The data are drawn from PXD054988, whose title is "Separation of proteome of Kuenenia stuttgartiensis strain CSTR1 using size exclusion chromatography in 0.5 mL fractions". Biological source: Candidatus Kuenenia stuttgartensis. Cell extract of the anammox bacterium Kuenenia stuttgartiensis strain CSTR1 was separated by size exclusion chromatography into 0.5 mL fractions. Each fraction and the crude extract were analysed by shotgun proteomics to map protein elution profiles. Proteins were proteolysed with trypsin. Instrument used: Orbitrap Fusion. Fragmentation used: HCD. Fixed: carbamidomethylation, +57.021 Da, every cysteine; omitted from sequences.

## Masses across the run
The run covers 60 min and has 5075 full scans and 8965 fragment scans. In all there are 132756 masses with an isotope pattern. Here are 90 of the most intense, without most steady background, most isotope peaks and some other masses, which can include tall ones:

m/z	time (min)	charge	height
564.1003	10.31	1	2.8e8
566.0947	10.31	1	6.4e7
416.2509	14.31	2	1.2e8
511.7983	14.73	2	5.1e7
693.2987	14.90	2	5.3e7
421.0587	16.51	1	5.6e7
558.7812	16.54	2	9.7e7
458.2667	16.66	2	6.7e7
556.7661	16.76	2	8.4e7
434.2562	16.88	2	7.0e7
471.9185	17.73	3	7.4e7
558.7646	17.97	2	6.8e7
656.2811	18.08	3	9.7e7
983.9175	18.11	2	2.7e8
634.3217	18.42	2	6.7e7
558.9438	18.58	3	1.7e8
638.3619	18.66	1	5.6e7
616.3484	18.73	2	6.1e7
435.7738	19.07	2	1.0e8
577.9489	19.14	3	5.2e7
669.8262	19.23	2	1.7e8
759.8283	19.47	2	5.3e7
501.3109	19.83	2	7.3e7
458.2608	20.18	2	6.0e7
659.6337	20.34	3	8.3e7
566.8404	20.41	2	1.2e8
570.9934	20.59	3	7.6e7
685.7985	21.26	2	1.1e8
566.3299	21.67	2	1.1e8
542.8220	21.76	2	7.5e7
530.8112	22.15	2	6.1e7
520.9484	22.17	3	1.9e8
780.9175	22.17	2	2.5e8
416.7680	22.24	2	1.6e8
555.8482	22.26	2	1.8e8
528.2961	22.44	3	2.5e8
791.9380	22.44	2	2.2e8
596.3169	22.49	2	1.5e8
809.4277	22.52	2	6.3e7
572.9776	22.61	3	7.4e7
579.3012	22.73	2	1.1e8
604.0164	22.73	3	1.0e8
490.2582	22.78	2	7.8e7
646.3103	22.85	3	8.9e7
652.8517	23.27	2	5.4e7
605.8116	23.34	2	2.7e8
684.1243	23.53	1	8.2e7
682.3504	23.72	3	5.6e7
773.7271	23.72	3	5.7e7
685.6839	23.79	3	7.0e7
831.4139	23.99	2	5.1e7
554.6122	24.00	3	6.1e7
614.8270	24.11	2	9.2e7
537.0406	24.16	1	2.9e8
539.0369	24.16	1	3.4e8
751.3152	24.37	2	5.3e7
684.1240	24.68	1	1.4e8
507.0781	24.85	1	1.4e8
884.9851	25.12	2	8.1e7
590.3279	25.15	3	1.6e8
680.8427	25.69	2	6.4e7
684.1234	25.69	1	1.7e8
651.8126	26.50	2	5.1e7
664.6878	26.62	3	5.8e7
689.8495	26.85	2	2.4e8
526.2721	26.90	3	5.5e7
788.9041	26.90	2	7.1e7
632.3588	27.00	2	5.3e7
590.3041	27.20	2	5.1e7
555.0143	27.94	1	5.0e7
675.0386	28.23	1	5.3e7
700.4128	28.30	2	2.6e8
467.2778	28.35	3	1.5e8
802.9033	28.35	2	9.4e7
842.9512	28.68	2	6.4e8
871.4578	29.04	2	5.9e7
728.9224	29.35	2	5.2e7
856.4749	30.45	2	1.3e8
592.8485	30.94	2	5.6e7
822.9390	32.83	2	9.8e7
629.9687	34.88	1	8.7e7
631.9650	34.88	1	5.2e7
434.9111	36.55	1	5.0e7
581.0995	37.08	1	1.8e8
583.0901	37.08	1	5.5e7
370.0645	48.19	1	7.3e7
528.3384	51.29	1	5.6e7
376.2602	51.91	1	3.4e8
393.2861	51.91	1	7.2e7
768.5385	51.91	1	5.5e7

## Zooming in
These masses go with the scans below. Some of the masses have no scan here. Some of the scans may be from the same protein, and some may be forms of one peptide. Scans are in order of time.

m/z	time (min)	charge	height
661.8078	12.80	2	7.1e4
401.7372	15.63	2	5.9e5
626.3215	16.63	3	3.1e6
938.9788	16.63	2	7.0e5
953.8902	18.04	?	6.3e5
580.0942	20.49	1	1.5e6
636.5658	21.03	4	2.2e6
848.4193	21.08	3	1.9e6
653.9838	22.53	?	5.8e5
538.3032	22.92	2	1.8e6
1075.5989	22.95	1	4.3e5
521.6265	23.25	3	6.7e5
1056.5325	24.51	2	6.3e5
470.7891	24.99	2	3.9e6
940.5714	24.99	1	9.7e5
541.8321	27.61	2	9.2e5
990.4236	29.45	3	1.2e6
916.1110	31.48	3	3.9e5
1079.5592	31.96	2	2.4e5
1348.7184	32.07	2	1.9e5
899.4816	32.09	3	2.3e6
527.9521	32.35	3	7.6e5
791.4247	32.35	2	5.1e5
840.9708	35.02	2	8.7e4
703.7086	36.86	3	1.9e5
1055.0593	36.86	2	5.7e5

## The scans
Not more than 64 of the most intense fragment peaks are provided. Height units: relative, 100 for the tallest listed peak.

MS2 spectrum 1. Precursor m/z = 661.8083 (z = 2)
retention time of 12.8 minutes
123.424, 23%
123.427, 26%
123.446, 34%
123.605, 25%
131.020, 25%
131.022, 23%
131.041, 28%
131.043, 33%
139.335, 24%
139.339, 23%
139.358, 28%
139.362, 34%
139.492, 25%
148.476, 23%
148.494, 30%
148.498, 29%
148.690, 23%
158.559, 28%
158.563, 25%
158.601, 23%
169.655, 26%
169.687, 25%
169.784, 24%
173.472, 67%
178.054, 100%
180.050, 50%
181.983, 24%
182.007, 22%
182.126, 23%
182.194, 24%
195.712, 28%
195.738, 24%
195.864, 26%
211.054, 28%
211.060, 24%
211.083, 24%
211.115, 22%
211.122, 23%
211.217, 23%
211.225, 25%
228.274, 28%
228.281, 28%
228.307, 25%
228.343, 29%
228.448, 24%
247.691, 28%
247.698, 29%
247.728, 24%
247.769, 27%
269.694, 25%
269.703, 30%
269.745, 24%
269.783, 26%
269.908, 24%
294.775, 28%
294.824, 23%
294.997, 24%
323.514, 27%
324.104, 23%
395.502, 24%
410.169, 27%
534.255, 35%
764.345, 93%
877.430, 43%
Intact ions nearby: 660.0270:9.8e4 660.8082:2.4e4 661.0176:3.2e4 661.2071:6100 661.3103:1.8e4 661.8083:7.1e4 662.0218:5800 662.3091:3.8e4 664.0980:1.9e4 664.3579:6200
Ions assigned: y6 (534.26), y8 (764.35), y9 (877.43)
Assignment: ENTTITEGGGDTK - toss-up, 55%
From: Chaperonin GroEL (groEL, Q1PZK4, Kuenenia stuttgartiensis), if the peptide is right

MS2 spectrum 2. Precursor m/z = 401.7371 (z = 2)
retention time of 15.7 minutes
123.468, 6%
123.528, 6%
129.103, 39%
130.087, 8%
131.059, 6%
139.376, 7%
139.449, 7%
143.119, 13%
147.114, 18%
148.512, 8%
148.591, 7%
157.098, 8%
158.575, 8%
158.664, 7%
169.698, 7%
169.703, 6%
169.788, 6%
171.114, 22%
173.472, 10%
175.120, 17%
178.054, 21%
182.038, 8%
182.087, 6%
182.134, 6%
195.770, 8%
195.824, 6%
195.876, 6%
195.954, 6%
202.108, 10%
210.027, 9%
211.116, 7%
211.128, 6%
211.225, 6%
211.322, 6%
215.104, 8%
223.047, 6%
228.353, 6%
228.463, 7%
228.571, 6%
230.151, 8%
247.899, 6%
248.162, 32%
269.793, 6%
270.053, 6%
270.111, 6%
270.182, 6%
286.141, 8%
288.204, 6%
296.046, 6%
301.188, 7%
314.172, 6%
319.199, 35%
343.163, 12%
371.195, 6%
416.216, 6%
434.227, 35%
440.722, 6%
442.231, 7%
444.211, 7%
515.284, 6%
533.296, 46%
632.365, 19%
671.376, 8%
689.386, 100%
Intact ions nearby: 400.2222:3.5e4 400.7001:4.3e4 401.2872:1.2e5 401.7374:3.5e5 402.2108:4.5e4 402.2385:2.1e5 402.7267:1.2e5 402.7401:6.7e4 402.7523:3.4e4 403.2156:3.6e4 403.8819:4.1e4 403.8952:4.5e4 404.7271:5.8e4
Ions assigned: y1 (147.11), y2 (248.16), y3 (319.20), y4 (434.23), y5 (533.30), y6 (632.37), y7 (689.39), b2 (171.11), b3 (270.18), y1-H2O (129.10), y1-NH3 (130.09), y2-H2O (230.15), y3-H2O (301.19), y4-H2O (416.22), y5-H2O (515.28), y7-H2O (671.38), a2 (143.12), internal GV (157.10), internal VD (215.10), internal VDA (286.14), internal VVD (314.17), internal GVVD (371.20)
Assignment: IGVVDATK - near certain, 99%
From: Chaperonin GroEL (groEL, Q1PZK4, Kuenenia stuttgartiensis)

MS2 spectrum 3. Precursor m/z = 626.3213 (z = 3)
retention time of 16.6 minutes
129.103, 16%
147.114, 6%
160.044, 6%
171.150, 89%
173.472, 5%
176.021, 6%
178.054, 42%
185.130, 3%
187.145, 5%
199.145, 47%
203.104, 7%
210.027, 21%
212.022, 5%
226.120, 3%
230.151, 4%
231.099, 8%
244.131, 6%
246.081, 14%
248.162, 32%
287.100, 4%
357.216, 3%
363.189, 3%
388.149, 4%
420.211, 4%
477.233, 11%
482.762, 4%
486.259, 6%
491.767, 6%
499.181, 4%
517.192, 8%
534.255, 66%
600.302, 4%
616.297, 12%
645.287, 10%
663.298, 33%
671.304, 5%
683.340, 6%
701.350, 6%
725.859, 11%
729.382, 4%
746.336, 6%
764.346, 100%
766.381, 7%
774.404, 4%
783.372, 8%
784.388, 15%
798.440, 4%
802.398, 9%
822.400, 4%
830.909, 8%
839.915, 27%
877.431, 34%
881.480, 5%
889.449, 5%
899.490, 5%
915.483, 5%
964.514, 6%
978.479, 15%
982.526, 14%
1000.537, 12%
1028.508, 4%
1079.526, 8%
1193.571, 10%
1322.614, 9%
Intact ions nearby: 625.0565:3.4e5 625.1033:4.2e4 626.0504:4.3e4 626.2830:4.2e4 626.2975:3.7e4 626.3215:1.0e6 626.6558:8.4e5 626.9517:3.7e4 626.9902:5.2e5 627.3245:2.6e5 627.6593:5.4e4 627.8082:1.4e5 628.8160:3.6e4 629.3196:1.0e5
Ions assigned: y1 (147.11), y2 (248.16), y3 (363.19), y4 (420.21), y5 (477.23), y6 (534.26), y7 (663.30), y8 (764.35), y9 (877.43), y10 (978.48), y11 (1079.53), y12 (1193.57), y13 (1322.61), y14 2+ (725.86), y15 2+ (783.37), y16 2+ (839.92), y17 2+ (889.45), b2 (199.15), b7 (798.44), b8 (899.49), b9 (1000.54), b14 2+ (729.38), y1-H2O (129.10), y2-H2O (230.15), y7-H2O (645.29), y8-H2O (746.34), y16-H2O 2+ (830.91), b8-H2O (881.48), b9-H2O (982.53), b9-H2O 2+ (491.77), a2 (171.15), internal TT (203.10), internal TE (231.10), internal DK (244.13), internal GGGD (287.10), internal IDK (357.22), internal IDKE (486.26)
Assignment: VVIDKENTTITEGGGDTK - near certain, 99%
From: Chaperonin GroEL (groEL, Q1PZK4, Kuenenia stuttgartiensis)

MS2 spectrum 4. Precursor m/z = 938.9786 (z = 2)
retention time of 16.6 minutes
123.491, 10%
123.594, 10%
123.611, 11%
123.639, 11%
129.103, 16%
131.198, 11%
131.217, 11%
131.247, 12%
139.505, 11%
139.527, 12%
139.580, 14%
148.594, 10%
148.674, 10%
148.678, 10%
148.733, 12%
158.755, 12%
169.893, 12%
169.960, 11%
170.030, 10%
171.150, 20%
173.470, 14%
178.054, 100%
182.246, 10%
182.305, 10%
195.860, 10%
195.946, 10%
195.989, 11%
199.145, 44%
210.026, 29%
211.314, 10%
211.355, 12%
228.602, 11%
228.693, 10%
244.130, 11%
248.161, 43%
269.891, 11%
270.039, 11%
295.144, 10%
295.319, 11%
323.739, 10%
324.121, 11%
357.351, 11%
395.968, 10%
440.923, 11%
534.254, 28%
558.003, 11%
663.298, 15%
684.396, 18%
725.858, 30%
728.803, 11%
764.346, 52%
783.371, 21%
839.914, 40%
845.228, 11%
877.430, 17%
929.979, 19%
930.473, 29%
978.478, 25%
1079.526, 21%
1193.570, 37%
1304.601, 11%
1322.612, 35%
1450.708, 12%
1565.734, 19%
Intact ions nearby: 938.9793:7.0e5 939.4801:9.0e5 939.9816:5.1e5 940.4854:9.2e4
The same neutral mass as scan 3, at another charge and at about the same time. Shared peaks include scan 3's y9, y10, y11, y12, y13, y14 2+, y15 2+ and y16 2+.
Ions assigned: y2 (248.16), y6 (534.25), y7 (663.30), y8 (764.35), y9 (877.43), y10 (978.48), y11 (1079.53), y12 (1193.57), y13 (1322.61), y14 (1450.71), y14 2+ (725.86), y15 (1565.73), y15 2+ (783.37), y16 2+ (839.91), b2 (199.15), b6 (684.40), y1-H2O (129.10), y13-H2O (1304.60), a2 (171.15), prec-H2O 2+ (929.98), prec-NH3 2+ (930.47), internal DK (244.13)
Assignment: VVIDKENTTITEGGGDTK - near certain, 99%
From: Chaperonin GroEL (groEL, Q1PZK4, Kuenenia stuttgartiensis)

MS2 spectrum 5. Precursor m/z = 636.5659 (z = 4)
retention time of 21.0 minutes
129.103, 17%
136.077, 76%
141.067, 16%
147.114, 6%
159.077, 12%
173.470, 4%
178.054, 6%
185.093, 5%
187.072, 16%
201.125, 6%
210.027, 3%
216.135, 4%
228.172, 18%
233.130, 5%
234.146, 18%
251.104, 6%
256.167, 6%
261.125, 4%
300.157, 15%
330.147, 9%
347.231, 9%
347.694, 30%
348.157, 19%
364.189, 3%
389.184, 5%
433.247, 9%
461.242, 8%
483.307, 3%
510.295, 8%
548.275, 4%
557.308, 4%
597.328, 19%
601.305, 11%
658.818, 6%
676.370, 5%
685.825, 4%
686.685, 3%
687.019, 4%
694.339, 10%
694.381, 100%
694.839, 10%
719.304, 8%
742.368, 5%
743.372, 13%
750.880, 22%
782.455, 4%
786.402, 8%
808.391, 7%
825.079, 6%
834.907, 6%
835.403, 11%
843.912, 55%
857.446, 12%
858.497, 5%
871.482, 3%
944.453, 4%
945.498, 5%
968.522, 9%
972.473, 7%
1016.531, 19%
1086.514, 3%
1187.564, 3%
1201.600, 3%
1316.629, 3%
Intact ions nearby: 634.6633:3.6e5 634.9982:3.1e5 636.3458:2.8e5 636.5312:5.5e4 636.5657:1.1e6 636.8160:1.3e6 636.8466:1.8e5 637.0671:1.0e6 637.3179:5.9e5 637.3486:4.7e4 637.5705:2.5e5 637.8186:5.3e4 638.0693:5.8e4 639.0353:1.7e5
Ions assigned: y1 (147.11), y2 (234.15), y3 (347.23), y4 (510.30), y5 (597.33), y6 (694.38), y6 2+ (347.69), y7 (857.45), y8 (972.47), y9 (1086.51), y10 (1187.56), y17 3+ (686.69), b2 (187.07), b3 (300.16), b7 (743.37), b9 (968.52), b14 2+ (786.40), b15 2+ (843.91), y1-H2O (129.10), y2-H2O (216.14), y6-H2O (676.37), b15-H2O 2+ (834.91), b15-NH3 2+ (835.40), a2 (159.08), internal PS (185.09), internal IS (201.13), internal PY-CO (233.13), internal SY (251.10), internal PY (261.13), internal YPS-H2O (330.15), internal YPS (348.16), internal SYI (364.19), internal PYQ (389.18), internal PSYI (461.24), internal TRPK (483.31), internal PSYIS (548.28), internal PYQTND (719.30), immonium Y (136.08), y17 3+ iso1 (687.02)
Assignment: ADLADTRPKPYQTNDYPSYISK - near certain, 99%
From: PIN domain-containing protein (KsCSTR_08980, Q1PZ55, Kuenenia stuttgartiensis)

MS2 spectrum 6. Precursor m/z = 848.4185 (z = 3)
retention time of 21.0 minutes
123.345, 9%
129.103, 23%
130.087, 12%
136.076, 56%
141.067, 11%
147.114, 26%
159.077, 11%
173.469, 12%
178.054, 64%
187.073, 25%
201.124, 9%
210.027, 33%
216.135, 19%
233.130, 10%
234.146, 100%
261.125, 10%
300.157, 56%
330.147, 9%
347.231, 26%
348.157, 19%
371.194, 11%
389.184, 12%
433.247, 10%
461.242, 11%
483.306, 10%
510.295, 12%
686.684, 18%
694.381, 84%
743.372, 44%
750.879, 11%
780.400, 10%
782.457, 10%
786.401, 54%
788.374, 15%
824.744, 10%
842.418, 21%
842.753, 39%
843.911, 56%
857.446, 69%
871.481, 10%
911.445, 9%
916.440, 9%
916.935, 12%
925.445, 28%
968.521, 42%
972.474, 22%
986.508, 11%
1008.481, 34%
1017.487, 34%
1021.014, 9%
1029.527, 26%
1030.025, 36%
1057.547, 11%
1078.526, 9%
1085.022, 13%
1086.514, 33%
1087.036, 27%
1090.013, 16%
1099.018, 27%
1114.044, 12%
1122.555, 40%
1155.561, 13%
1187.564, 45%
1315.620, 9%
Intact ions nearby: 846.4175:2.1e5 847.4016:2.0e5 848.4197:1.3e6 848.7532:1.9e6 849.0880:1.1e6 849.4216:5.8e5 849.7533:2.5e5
The same neutral mass as scan 5, in a different charge state and at about the same time. Shared peaks include that scan's y2, y3, y4, y6, y7, y8, y9 and y10.
Ions assigned: y1 (147.11), y2 (234.15), y3 (347.23), y4 (510.30), y6 (694.38), y7 (857.45), y8 (972.47), y9 (1086.51), y10 (1187.56), y11 (1315.62), y13 2+ (788.37), y17 2+ (1029.53), y18 2+ (1087.04), y19 2+ (1122.56), y21 3+ (824.74), b2 (187.07), b3 (300.16), b4 (371.19), b7 (743.37), b9 (968.52), b14 2+ (786.40), b15 2+ (843.91), b16 2+ (925.45), b18 2+ (1017.49), b19 2+ (1099.02), b20 2+ (1155.56), y1-H2O (129.10), y1-NH3 (130.09), y2-H2O (216.14), y17-NH3 2+ (1021.01), y18-NH3 2+ (1078.53), y19-NH3 2+ (1114.04), b16-H2O 2+ (916.44), b16-NH3 2+ (916.94), b18-H2O 2+ (1008.48), b19-H2O 2+ (1090.01), a2 (159.08), prec-H2O 3+ (842.42), prec-NH3 3+ (842.75), internal IS (201.12), internal PY-CO (233.13), internal PY (261.13), internal YPS-H2O (330.15), internal YPS (348.16), internal PYQ (389.18), internal PSYI (461.24), internal TRPK (483.31), immonium Y (136.08), y17 2+ iso1 (1030.03)
Assignment: ADLADTRPKPYQTNDYPSYISK - near certain, 99%
From: PIN domain-containing protein (KsCSTR_08980, Q1PZ55, Kuenenia stuttgartiensis)

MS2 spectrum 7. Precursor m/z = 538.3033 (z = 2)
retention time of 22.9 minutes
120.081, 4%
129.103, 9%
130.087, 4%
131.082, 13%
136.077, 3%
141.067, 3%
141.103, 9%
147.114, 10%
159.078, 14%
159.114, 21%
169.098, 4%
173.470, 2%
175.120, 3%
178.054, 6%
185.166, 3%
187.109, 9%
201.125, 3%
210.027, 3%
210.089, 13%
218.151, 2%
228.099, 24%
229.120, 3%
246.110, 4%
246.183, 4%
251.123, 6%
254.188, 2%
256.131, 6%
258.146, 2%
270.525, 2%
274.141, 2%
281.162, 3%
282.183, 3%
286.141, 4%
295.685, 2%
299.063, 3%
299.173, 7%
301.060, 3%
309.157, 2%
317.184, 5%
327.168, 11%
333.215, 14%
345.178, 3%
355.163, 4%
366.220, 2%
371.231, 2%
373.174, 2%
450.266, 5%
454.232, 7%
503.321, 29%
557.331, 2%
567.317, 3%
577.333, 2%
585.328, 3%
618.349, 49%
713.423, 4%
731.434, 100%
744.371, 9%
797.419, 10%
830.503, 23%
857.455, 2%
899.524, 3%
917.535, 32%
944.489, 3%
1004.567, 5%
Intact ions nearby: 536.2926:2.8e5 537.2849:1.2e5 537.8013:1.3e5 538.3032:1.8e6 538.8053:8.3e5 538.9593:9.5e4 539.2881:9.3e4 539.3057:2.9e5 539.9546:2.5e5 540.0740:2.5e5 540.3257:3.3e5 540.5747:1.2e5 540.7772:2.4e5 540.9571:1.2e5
Ions assigned: y1 (147.11), y2 (246.18), y3 (333.22), y5 (503.32), y6 (618.35), y7 (731.43), y7 2+ (366.22), y8 (830.50), y9 (917.54), y10 (1004.57), b2 (159.08), b3 (246.11), b4 (345.18), y1-H2O (129.10), y1-NH3 (130.09), y7-H2O (713.42), y9-H2O (899.52), y9-H2O 2+ (450.27), b2-H2O (141.07), b3-H2O (228.10), b4-H2O (327.17), a2 (131.08), a4 (317.18), internal SV-CO (159.11), internal SV-H2O (169.10), internal SV (187.11), internal LS (201.13), internal LD (229.12), internal SSV-H2O (256.13), internal GLS (258.15), internal SSV (274.14), internal LDG (286.14), internal DGLS (373.17)
Assignment: ASSVLDGLSVK - near certain, 99%
From: Chaperonin GroEL (groEL, Q1PZK4, Kuenenia stuttgartiensis)

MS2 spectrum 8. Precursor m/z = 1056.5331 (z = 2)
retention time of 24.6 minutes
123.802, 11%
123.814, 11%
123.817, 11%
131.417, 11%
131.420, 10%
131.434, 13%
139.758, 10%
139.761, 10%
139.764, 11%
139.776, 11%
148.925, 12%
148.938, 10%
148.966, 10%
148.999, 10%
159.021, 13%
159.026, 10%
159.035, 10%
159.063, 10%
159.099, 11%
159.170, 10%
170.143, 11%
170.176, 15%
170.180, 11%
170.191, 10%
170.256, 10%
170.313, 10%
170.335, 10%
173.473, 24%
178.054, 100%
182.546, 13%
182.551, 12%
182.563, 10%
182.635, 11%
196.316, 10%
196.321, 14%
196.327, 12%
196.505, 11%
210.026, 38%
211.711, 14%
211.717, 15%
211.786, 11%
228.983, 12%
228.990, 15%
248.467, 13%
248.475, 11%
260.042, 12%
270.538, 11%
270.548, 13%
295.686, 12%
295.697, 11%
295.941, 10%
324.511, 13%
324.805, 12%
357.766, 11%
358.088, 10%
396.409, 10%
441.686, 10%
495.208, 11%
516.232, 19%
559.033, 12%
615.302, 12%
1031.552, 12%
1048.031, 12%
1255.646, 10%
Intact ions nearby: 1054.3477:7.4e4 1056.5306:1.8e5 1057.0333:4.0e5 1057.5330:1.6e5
Ions assigned: none made
Assignment: none found

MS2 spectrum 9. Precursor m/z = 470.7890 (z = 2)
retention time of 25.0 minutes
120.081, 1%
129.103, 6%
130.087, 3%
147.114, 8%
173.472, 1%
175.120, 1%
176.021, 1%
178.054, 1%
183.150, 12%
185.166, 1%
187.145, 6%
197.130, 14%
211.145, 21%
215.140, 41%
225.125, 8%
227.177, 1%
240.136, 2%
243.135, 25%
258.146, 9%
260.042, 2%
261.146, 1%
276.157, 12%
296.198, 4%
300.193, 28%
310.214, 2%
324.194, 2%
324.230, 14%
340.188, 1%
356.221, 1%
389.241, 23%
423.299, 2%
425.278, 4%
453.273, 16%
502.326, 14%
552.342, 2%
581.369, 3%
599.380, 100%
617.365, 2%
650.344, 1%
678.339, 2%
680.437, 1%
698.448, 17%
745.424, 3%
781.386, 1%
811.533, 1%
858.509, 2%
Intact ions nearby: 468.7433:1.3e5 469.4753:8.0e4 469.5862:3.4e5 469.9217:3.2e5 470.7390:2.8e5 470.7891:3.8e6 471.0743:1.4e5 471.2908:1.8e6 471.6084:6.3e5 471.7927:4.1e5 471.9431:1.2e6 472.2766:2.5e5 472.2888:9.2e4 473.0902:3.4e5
Ions assigned: y1 (147.11), y2 (276.16), y3 (389.24), y4 (502.33), y5 (599.38), y5 2+ (300.19), y6 (698.45), y7 (811.53), b2 (243.14), b5 (552.34), y1-H2O (129.10), y1-NH3 (130.09), y2-H2O (258.15), y5-H2O (581.37), y6-H2O (680.44), b2-H2O (225.13), b3-H2O (324.19), a2 (215.14), internal PL-CO (183.15), internal VP (197.13), internal PL (211.15), internal LL (227.18), internal LVP (310.21), internal PLL (324.23), internal LLE (356.22), internal LVPL (423.30), internal PLLE (453.27)
Assignment: ELVPLLEK - near certain, 99%
From: Chaperonin GroEL (groEL, Q1PZK4, Kuenenia stuttgartiensis)

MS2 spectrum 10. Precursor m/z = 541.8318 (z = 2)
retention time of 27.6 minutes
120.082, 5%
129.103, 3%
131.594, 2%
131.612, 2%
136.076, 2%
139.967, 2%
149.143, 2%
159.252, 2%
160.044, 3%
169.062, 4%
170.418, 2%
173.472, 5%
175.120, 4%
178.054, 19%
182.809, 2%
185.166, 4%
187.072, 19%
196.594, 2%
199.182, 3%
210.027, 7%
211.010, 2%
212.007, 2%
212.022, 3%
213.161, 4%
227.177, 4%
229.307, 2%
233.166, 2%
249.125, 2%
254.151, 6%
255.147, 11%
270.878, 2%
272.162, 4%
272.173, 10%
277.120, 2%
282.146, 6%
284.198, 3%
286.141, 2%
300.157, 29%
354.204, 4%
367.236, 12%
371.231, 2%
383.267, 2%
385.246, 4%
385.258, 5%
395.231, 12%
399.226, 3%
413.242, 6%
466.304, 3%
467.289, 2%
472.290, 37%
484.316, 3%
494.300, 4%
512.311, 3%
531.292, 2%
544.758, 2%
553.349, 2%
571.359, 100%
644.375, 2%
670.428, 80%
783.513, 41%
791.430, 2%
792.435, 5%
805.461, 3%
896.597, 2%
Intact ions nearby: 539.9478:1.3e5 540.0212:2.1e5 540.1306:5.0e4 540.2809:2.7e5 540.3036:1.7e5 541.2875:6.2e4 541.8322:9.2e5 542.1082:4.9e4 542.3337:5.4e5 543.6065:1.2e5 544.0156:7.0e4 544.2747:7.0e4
Ions assigned: y1 (175.12), y2 (272.17), y3 (385.26), y4 (472.29), y5 (571.36), y6 (670.43), y7 (783.51), y8 (896.60), b2 (187.07), b3 (300.16), b4 (413.24), b5 (512.31), y2-NH3 (255.15), y5-H2O (553.35), b2-H2O (169.06), b3-H2O (282.15), b4-H2O (395.23), b5-H2O (494.30), a3 (272.16), a4 (385.25), a5 (484.32), internal LV-CO (185.17), internal LL-CO (199.18), internal LV (213.16), internal LL (227.18), internal GLL (284.20), internal GLLV (383.27)
Assignment: EGLLVVSLPR - near certain, 99%
From: Putative small heat shock protein (hsp21, Q1Q6Q1, Kuenenia stuttgartiensis)

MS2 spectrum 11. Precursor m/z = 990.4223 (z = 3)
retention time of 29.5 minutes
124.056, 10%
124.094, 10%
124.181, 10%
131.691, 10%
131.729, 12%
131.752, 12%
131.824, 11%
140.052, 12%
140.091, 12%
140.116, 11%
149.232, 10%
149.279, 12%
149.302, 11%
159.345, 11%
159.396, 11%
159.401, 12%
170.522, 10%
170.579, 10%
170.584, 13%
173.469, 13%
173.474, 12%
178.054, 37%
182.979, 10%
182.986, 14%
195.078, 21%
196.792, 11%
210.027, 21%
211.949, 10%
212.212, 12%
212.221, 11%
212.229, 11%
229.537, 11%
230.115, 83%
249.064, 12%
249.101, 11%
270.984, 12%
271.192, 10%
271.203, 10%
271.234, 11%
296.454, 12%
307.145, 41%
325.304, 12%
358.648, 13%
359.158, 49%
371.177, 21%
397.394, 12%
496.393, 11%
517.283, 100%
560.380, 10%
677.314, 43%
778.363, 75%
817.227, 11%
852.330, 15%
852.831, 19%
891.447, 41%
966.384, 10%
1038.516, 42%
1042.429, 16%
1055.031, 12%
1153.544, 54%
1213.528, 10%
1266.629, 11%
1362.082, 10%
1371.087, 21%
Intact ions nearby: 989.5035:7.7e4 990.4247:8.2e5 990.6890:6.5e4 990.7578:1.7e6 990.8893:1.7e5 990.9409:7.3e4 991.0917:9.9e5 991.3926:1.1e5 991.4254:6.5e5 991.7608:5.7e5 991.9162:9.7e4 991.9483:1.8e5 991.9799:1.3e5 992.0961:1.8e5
Ions assigned: y2 (307.15), y4 (517.28), y5 (677.31), y6 (778.36), y7 (891.45), y8 (1038.52), y9 (1153.54), y10 (1266.63), b2 (230.12), b3 (359.16), b13 2+ (852.33), b15 2+ (966.38), y21-NH3 2+ (1362.08), internal CPL (371.18), b13 2+ iso1 (852.83)
Assignment: TQEWTLQHCDECDIDFLTCPLCK - very likely, 90%
From: Uncharacterized protein (KsCSTR_31520, Q1Q4X7, Kuenenia stuttgartiensis)

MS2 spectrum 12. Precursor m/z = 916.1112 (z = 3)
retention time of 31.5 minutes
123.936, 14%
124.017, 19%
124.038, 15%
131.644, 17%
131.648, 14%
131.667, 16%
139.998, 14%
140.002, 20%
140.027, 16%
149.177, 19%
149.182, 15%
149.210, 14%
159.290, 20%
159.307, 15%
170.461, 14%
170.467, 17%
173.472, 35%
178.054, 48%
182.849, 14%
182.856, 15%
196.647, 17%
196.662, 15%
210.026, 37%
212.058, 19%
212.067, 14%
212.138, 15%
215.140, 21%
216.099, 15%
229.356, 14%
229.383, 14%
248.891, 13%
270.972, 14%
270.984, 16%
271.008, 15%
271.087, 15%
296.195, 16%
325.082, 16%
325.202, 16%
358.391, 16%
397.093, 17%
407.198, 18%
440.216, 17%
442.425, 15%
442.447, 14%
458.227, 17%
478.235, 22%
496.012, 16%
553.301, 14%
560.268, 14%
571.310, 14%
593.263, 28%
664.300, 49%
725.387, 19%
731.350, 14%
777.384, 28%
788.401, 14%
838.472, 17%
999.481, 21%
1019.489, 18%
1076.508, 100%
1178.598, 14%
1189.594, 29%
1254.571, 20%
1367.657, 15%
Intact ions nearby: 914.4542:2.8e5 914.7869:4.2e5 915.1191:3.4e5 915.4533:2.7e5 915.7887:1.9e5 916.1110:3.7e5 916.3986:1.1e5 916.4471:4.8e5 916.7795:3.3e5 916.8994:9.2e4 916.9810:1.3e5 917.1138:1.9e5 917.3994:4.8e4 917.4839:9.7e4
Ions assigned: y3 (407.20), y4 (478.24), y5 (593.26), y6 (664.30), y7 (777.38), y9 (1019.49), y10 (1076.51), y11 (1189.59), b4 (458.23), b5 (571.31), b4-H2O (440.22), b5-H2O (553.30), b7-H2O (725.39), b8-H2O (838.47), a2 (215.14)
Assignment: EISQIATIAANNDSEIGNQIADAMEK - very likely, 90%
From: Chaperonin GroEL (groEL, Q1PZK4, Kuenenia stuttgartiensis)

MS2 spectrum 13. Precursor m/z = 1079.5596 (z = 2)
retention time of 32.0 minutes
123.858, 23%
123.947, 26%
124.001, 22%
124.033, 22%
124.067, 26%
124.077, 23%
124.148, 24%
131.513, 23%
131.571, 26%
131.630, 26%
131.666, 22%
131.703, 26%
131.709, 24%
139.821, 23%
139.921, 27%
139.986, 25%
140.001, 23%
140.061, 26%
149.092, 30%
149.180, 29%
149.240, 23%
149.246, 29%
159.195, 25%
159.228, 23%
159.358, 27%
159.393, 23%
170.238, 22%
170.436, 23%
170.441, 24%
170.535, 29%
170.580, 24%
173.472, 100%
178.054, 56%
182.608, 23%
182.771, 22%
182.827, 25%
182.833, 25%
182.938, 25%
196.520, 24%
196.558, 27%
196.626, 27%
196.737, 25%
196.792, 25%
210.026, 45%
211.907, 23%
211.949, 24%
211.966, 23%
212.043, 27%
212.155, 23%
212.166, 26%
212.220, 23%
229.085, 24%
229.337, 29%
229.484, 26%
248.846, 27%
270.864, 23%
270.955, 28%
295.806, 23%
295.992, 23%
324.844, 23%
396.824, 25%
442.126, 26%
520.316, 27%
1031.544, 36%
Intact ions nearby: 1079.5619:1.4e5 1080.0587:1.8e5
Ions assigned: y4 (520.32), y9 (1031.54)
Assignment: IVLENCGIIDPDDIAPYIK - toss-up, 60%
From: NADP-reducing hydrogenase subunit HndC (nuoF, Q1PW49, Kuenenia stuttgartiensis), if the peptide is right

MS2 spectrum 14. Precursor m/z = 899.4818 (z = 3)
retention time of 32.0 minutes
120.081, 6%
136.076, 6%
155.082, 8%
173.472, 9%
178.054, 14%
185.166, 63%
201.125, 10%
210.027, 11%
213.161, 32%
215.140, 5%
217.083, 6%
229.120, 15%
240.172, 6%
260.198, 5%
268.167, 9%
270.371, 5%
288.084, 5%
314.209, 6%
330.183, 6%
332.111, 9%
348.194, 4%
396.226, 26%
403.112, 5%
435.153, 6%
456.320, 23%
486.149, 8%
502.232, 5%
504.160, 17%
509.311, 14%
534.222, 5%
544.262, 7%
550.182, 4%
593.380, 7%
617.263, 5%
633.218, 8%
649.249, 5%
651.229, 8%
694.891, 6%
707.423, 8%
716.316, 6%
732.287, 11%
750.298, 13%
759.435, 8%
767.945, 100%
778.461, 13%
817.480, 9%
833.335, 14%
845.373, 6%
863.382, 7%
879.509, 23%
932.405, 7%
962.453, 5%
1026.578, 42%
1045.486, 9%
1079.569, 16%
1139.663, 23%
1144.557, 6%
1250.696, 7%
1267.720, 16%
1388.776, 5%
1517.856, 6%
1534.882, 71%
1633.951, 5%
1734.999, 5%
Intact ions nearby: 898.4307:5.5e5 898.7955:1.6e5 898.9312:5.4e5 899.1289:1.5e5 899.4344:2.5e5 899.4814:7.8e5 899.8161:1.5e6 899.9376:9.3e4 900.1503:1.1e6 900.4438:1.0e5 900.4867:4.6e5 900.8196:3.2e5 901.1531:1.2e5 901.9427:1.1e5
Ions assigned: y2 (260.20), y4 (456.32), y5 (593.38), y6 (707.42), y7 (778.46), y8 (879.51), y9 (1026.58), y10 (1139.66), y11 (1267.72), y14 (1534.88), y14 2+ (767.95), y15 (1633.95), y15 2+ (817.48), y16 (1735.00), b2 (213.16), b3 (314.21), b5 (544.26), b7 (716.32), b8 (863.38), b9 (962.45), y11-NH3 (1250.70), y14-NH3 (1517.86), y14-NH3 2+ (759.44), b8-H2O (845.37), b10-H2O (1045.49), b11-H2O (1144.56), a2 (185.17), internal PG (155.08), internal VT (201.13), internal IT (215.14), internal TD (217.08), internal PGI (268.17), internal DDG (288.08), internal FVT-H2O (330.18), internal TDD (332.11), internal FVT (348.19), internal PGIQ (396.23), internal DDGD (403.11), internal DGDF (435.15), internal PGIQI (509.31), immonium F (120.08)
Assignment: VITDDGDFVTVPGIQIFTANHPVIK - near certain, 99%
From: PIN domain-containing protein (KsCSTR_08980, Q1PZ55, Kuenenia stuttgartiensis)

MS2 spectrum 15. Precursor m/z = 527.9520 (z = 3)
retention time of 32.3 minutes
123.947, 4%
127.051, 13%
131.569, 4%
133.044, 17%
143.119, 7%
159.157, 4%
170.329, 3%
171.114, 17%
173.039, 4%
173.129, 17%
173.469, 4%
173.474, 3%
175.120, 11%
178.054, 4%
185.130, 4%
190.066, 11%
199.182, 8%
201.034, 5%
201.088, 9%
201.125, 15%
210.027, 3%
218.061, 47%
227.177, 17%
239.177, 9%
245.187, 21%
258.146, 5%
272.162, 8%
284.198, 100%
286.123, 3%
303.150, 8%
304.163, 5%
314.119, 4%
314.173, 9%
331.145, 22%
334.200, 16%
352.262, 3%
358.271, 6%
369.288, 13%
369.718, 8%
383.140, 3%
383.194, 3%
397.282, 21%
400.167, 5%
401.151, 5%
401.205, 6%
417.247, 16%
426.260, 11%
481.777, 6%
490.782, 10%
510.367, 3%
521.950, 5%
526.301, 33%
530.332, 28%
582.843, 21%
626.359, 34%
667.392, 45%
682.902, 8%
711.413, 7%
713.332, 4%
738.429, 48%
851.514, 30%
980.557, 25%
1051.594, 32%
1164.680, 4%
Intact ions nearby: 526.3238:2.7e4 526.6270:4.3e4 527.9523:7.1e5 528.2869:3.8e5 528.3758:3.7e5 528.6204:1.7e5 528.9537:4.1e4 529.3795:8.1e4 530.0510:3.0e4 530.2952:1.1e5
Ions assigned: y1 (175.12), y2 (304.16), y3 (417.25), y4 (530.33), y5 (667.39), y5 2+ (334.20), y6 (738.43), y6 2+ (369.72), y7 (851.51), y7 2+ (426.26), y8 (980.56), y8 2+ (490.78), y9 (1051.59), y9 2+ (526.30), y10 (1164.68), y10 2+ (582.84), y11 2+ (626.36), y12 2+ (682.90), y13 2+ (711.41), b2 (218.06), b3 (331.15), y8-H2O 2+ (481.78), b4-H2O (400.17), b7-H2O (713.33), a1 (133.04), a2 (190.07), a3 (303.15), prec-H2O 3+ (521.95), internal GL-CO (143.12), internal GL (171.11), internal LS-CO (173.13), internal LA (185.13), internal LI-CO (199.18), internal AE (201.09), internal LS (201.13), internal LI (227.18), internal GLS (258.15), internal SLA (272.16), internal LAE (314.17), internal SLAE (401.21)
Assignment: CGLSLAELAHLIER - near certain, 99%
From: PIN domain-containing protein (KsCSTR_08980, Q1PZ55, Kuenenia stuttgartiensis)

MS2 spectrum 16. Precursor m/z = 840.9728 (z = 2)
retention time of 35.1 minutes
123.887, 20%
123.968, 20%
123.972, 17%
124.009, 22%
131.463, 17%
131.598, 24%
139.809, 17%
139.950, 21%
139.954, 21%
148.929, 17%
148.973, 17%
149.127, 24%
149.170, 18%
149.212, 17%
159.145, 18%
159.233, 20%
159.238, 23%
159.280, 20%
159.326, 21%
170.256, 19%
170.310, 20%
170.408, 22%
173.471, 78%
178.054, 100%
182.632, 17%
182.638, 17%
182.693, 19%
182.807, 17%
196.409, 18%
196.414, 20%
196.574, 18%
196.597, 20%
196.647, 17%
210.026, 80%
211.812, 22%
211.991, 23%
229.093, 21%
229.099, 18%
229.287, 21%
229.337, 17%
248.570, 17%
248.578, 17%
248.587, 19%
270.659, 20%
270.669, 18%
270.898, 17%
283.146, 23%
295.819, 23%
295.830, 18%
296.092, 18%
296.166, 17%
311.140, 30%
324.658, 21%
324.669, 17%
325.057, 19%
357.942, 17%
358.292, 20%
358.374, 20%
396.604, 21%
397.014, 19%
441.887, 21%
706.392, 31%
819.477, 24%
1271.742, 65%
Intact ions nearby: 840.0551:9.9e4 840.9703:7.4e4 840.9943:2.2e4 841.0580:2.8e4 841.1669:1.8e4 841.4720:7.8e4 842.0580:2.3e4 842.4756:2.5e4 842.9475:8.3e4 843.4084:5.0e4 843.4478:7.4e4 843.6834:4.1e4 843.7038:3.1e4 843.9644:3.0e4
Ions assigned: y6 (706.39), y7 (819.48), y11 (1271.74), b2 (311.14), a2 (283.15)
Assignment: YFVPELILPYVATR - very likely, 90%
From: Uncharacterized protein (kuste3978, Q1Q3Z2, Kuenenia stuttgartiensis)

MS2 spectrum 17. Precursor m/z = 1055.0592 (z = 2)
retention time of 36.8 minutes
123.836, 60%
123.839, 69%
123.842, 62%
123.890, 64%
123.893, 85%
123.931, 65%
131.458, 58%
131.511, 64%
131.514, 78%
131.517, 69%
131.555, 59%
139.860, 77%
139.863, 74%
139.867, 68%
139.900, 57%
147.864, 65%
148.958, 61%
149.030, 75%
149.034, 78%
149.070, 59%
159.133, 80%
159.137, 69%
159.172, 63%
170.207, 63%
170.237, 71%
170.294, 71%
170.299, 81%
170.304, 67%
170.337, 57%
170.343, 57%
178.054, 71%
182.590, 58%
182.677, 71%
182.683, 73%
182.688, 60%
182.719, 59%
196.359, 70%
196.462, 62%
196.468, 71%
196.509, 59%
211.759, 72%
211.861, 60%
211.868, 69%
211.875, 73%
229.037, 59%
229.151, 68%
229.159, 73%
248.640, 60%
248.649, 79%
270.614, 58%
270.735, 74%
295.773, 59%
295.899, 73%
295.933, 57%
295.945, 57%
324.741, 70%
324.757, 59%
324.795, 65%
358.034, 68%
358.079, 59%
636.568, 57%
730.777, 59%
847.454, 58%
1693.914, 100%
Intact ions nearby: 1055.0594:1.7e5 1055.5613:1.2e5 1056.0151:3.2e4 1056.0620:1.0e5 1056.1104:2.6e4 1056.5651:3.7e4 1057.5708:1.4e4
Ions assigned: y15 (1693.91), y15 2+ (847.45)
Assignment: LSSQPLDGYDLFILEAISK - toss-up, 60%
From: PIN domain-containing protein (KsCSTR_08980, Q1PZ55, Kuenenia stuttgartiensis), if the peptide is right

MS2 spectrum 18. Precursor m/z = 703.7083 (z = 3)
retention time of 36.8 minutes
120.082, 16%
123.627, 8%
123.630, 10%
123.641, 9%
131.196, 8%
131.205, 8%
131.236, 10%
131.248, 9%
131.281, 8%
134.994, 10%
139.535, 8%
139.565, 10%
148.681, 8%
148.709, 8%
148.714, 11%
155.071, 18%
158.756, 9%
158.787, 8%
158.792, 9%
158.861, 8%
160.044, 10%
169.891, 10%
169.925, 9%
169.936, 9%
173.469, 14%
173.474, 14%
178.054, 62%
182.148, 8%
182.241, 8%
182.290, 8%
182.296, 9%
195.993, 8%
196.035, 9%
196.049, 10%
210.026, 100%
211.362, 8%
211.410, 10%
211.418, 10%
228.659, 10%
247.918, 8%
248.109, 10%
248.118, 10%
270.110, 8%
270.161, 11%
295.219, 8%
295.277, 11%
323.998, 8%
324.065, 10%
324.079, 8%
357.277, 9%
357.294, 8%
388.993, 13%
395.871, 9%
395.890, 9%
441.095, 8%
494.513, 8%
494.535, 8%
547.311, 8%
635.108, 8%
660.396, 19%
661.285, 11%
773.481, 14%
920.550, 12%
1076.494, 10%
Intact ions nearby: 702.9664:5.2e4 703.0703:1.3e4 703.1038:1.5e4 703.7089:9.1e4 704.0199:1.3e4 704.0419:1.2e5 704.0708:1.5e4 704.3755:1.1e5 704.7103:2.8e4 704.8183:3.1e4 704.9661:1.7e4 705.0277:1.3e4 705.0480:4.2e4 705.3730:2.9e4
Ions assigned: y5 (547.31), y6 (660.40), y7 (773.48), y8 (920.55), b10 (1076.49), immonium F (120.08)
Assignment: LSSQPLDGYDLFILEAISK - very likely, 90%
From: PIN domain-containing protein (KsCSTR_08980, Q1PZ55, Kuenenia stuttgartiensis)

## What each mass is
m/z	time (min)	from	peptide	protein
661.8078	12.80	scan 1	ENTTITEGGGDTK (uncertain)	groEL, if the peptide is right
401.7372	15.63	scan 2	IGVVDATK	groEL
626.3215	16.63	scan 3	VVIDKENTTITEGGGDTK	groEL
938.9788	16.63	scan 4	VVIDKENTTITEGGGDTK	groEL
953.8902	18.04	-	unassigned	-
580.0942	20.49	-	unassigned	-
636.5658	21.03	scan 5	ADLADTRPKPYQTNDYPSYISK	PIN domain-containing protein (Q1PZ55)
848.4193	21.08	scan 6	ADLADTRPKPYQTNDYPSYISK	PIN domain-containing protein (Q1PZ55)
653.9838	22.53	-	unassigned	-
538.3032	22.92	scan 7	ASSVLDGLSVK	groEL
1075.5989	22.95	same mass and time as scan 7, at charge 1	ASSVLDGLSVK	groEL
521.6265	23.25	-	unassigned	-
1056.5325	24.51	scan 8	unassigned	-
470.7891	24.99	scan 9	ELVPLLEK	groEL
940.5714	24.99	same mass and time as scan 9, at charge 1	ELVPLLEK	groEL
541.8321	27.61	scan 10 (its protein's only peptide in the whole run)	EGLLVVSLPR	hsp21 (rests on one peptide)
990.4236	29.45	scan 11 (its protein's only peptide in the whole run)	TQEWTLQHCDECDIDFLTCPLCK	Uncharacterized protein (Q1Q4X7) (rests on one peptide)
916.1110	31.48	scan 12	EISQIATIAANNDSEIGNQIADAMEK	groEL
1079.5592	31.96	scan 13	IVLENCGIIDPDDIAPYIK (uncertain)	nuoF, if the peptide is right
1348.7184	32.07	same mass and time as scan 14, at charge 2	VITDDGDFVTVPGIQIFTANHPVIK	PIN domain-containing protein (Q1PZ55)
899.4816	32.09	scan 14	VITDDGDFVTVPGIQIFTANHPVIK	PIN domain-containing protein (Q1PZ55)
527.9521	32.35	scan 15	CGLSLAELAHLIER	PIN domain-containing protein (Q1PZ55)
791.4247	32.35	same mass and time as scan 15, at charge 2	CGLSLAELAHLIER	PIN domain-containing protein (Q1PZ55)
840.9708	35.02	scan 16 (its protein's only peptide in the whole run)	YFVPELILPYVATR	Uncharacterized protein (Q1Q3Z2) (rests on one peptide)
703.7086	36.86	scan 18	LSSQPLDGYDLFILEAISK	PIN domain-containing protein (Q1PZ55)
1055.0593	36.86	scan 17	LSSQPLDGYDLFILEAISK (uncertain)	PIN domain-containing protein (Q1PZ55), if the peptide is right

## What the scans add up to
- Scans 2, 3, 4, 7, 9 and 12: 5 peptides of Chaperonin GroEL (groEL, Q1PZK4, Kuenenia stuttgartiensis). These scans cover residues 143-168, 232-239, 323-340, 422-432 and 490-497 of its 537 residues. Scan 1 may belong here too.
- Scans 5, 6, 14, 15 and 18: 4 peptides of PIN domain-containing protein (KsCSTR_08980, Q1PZ55, Kuenenia stuttgartiensis). These scans cover residues 40-61, 72-85, 148-166 and 172-196 of its 207 residues. Scan 17 may belong here too.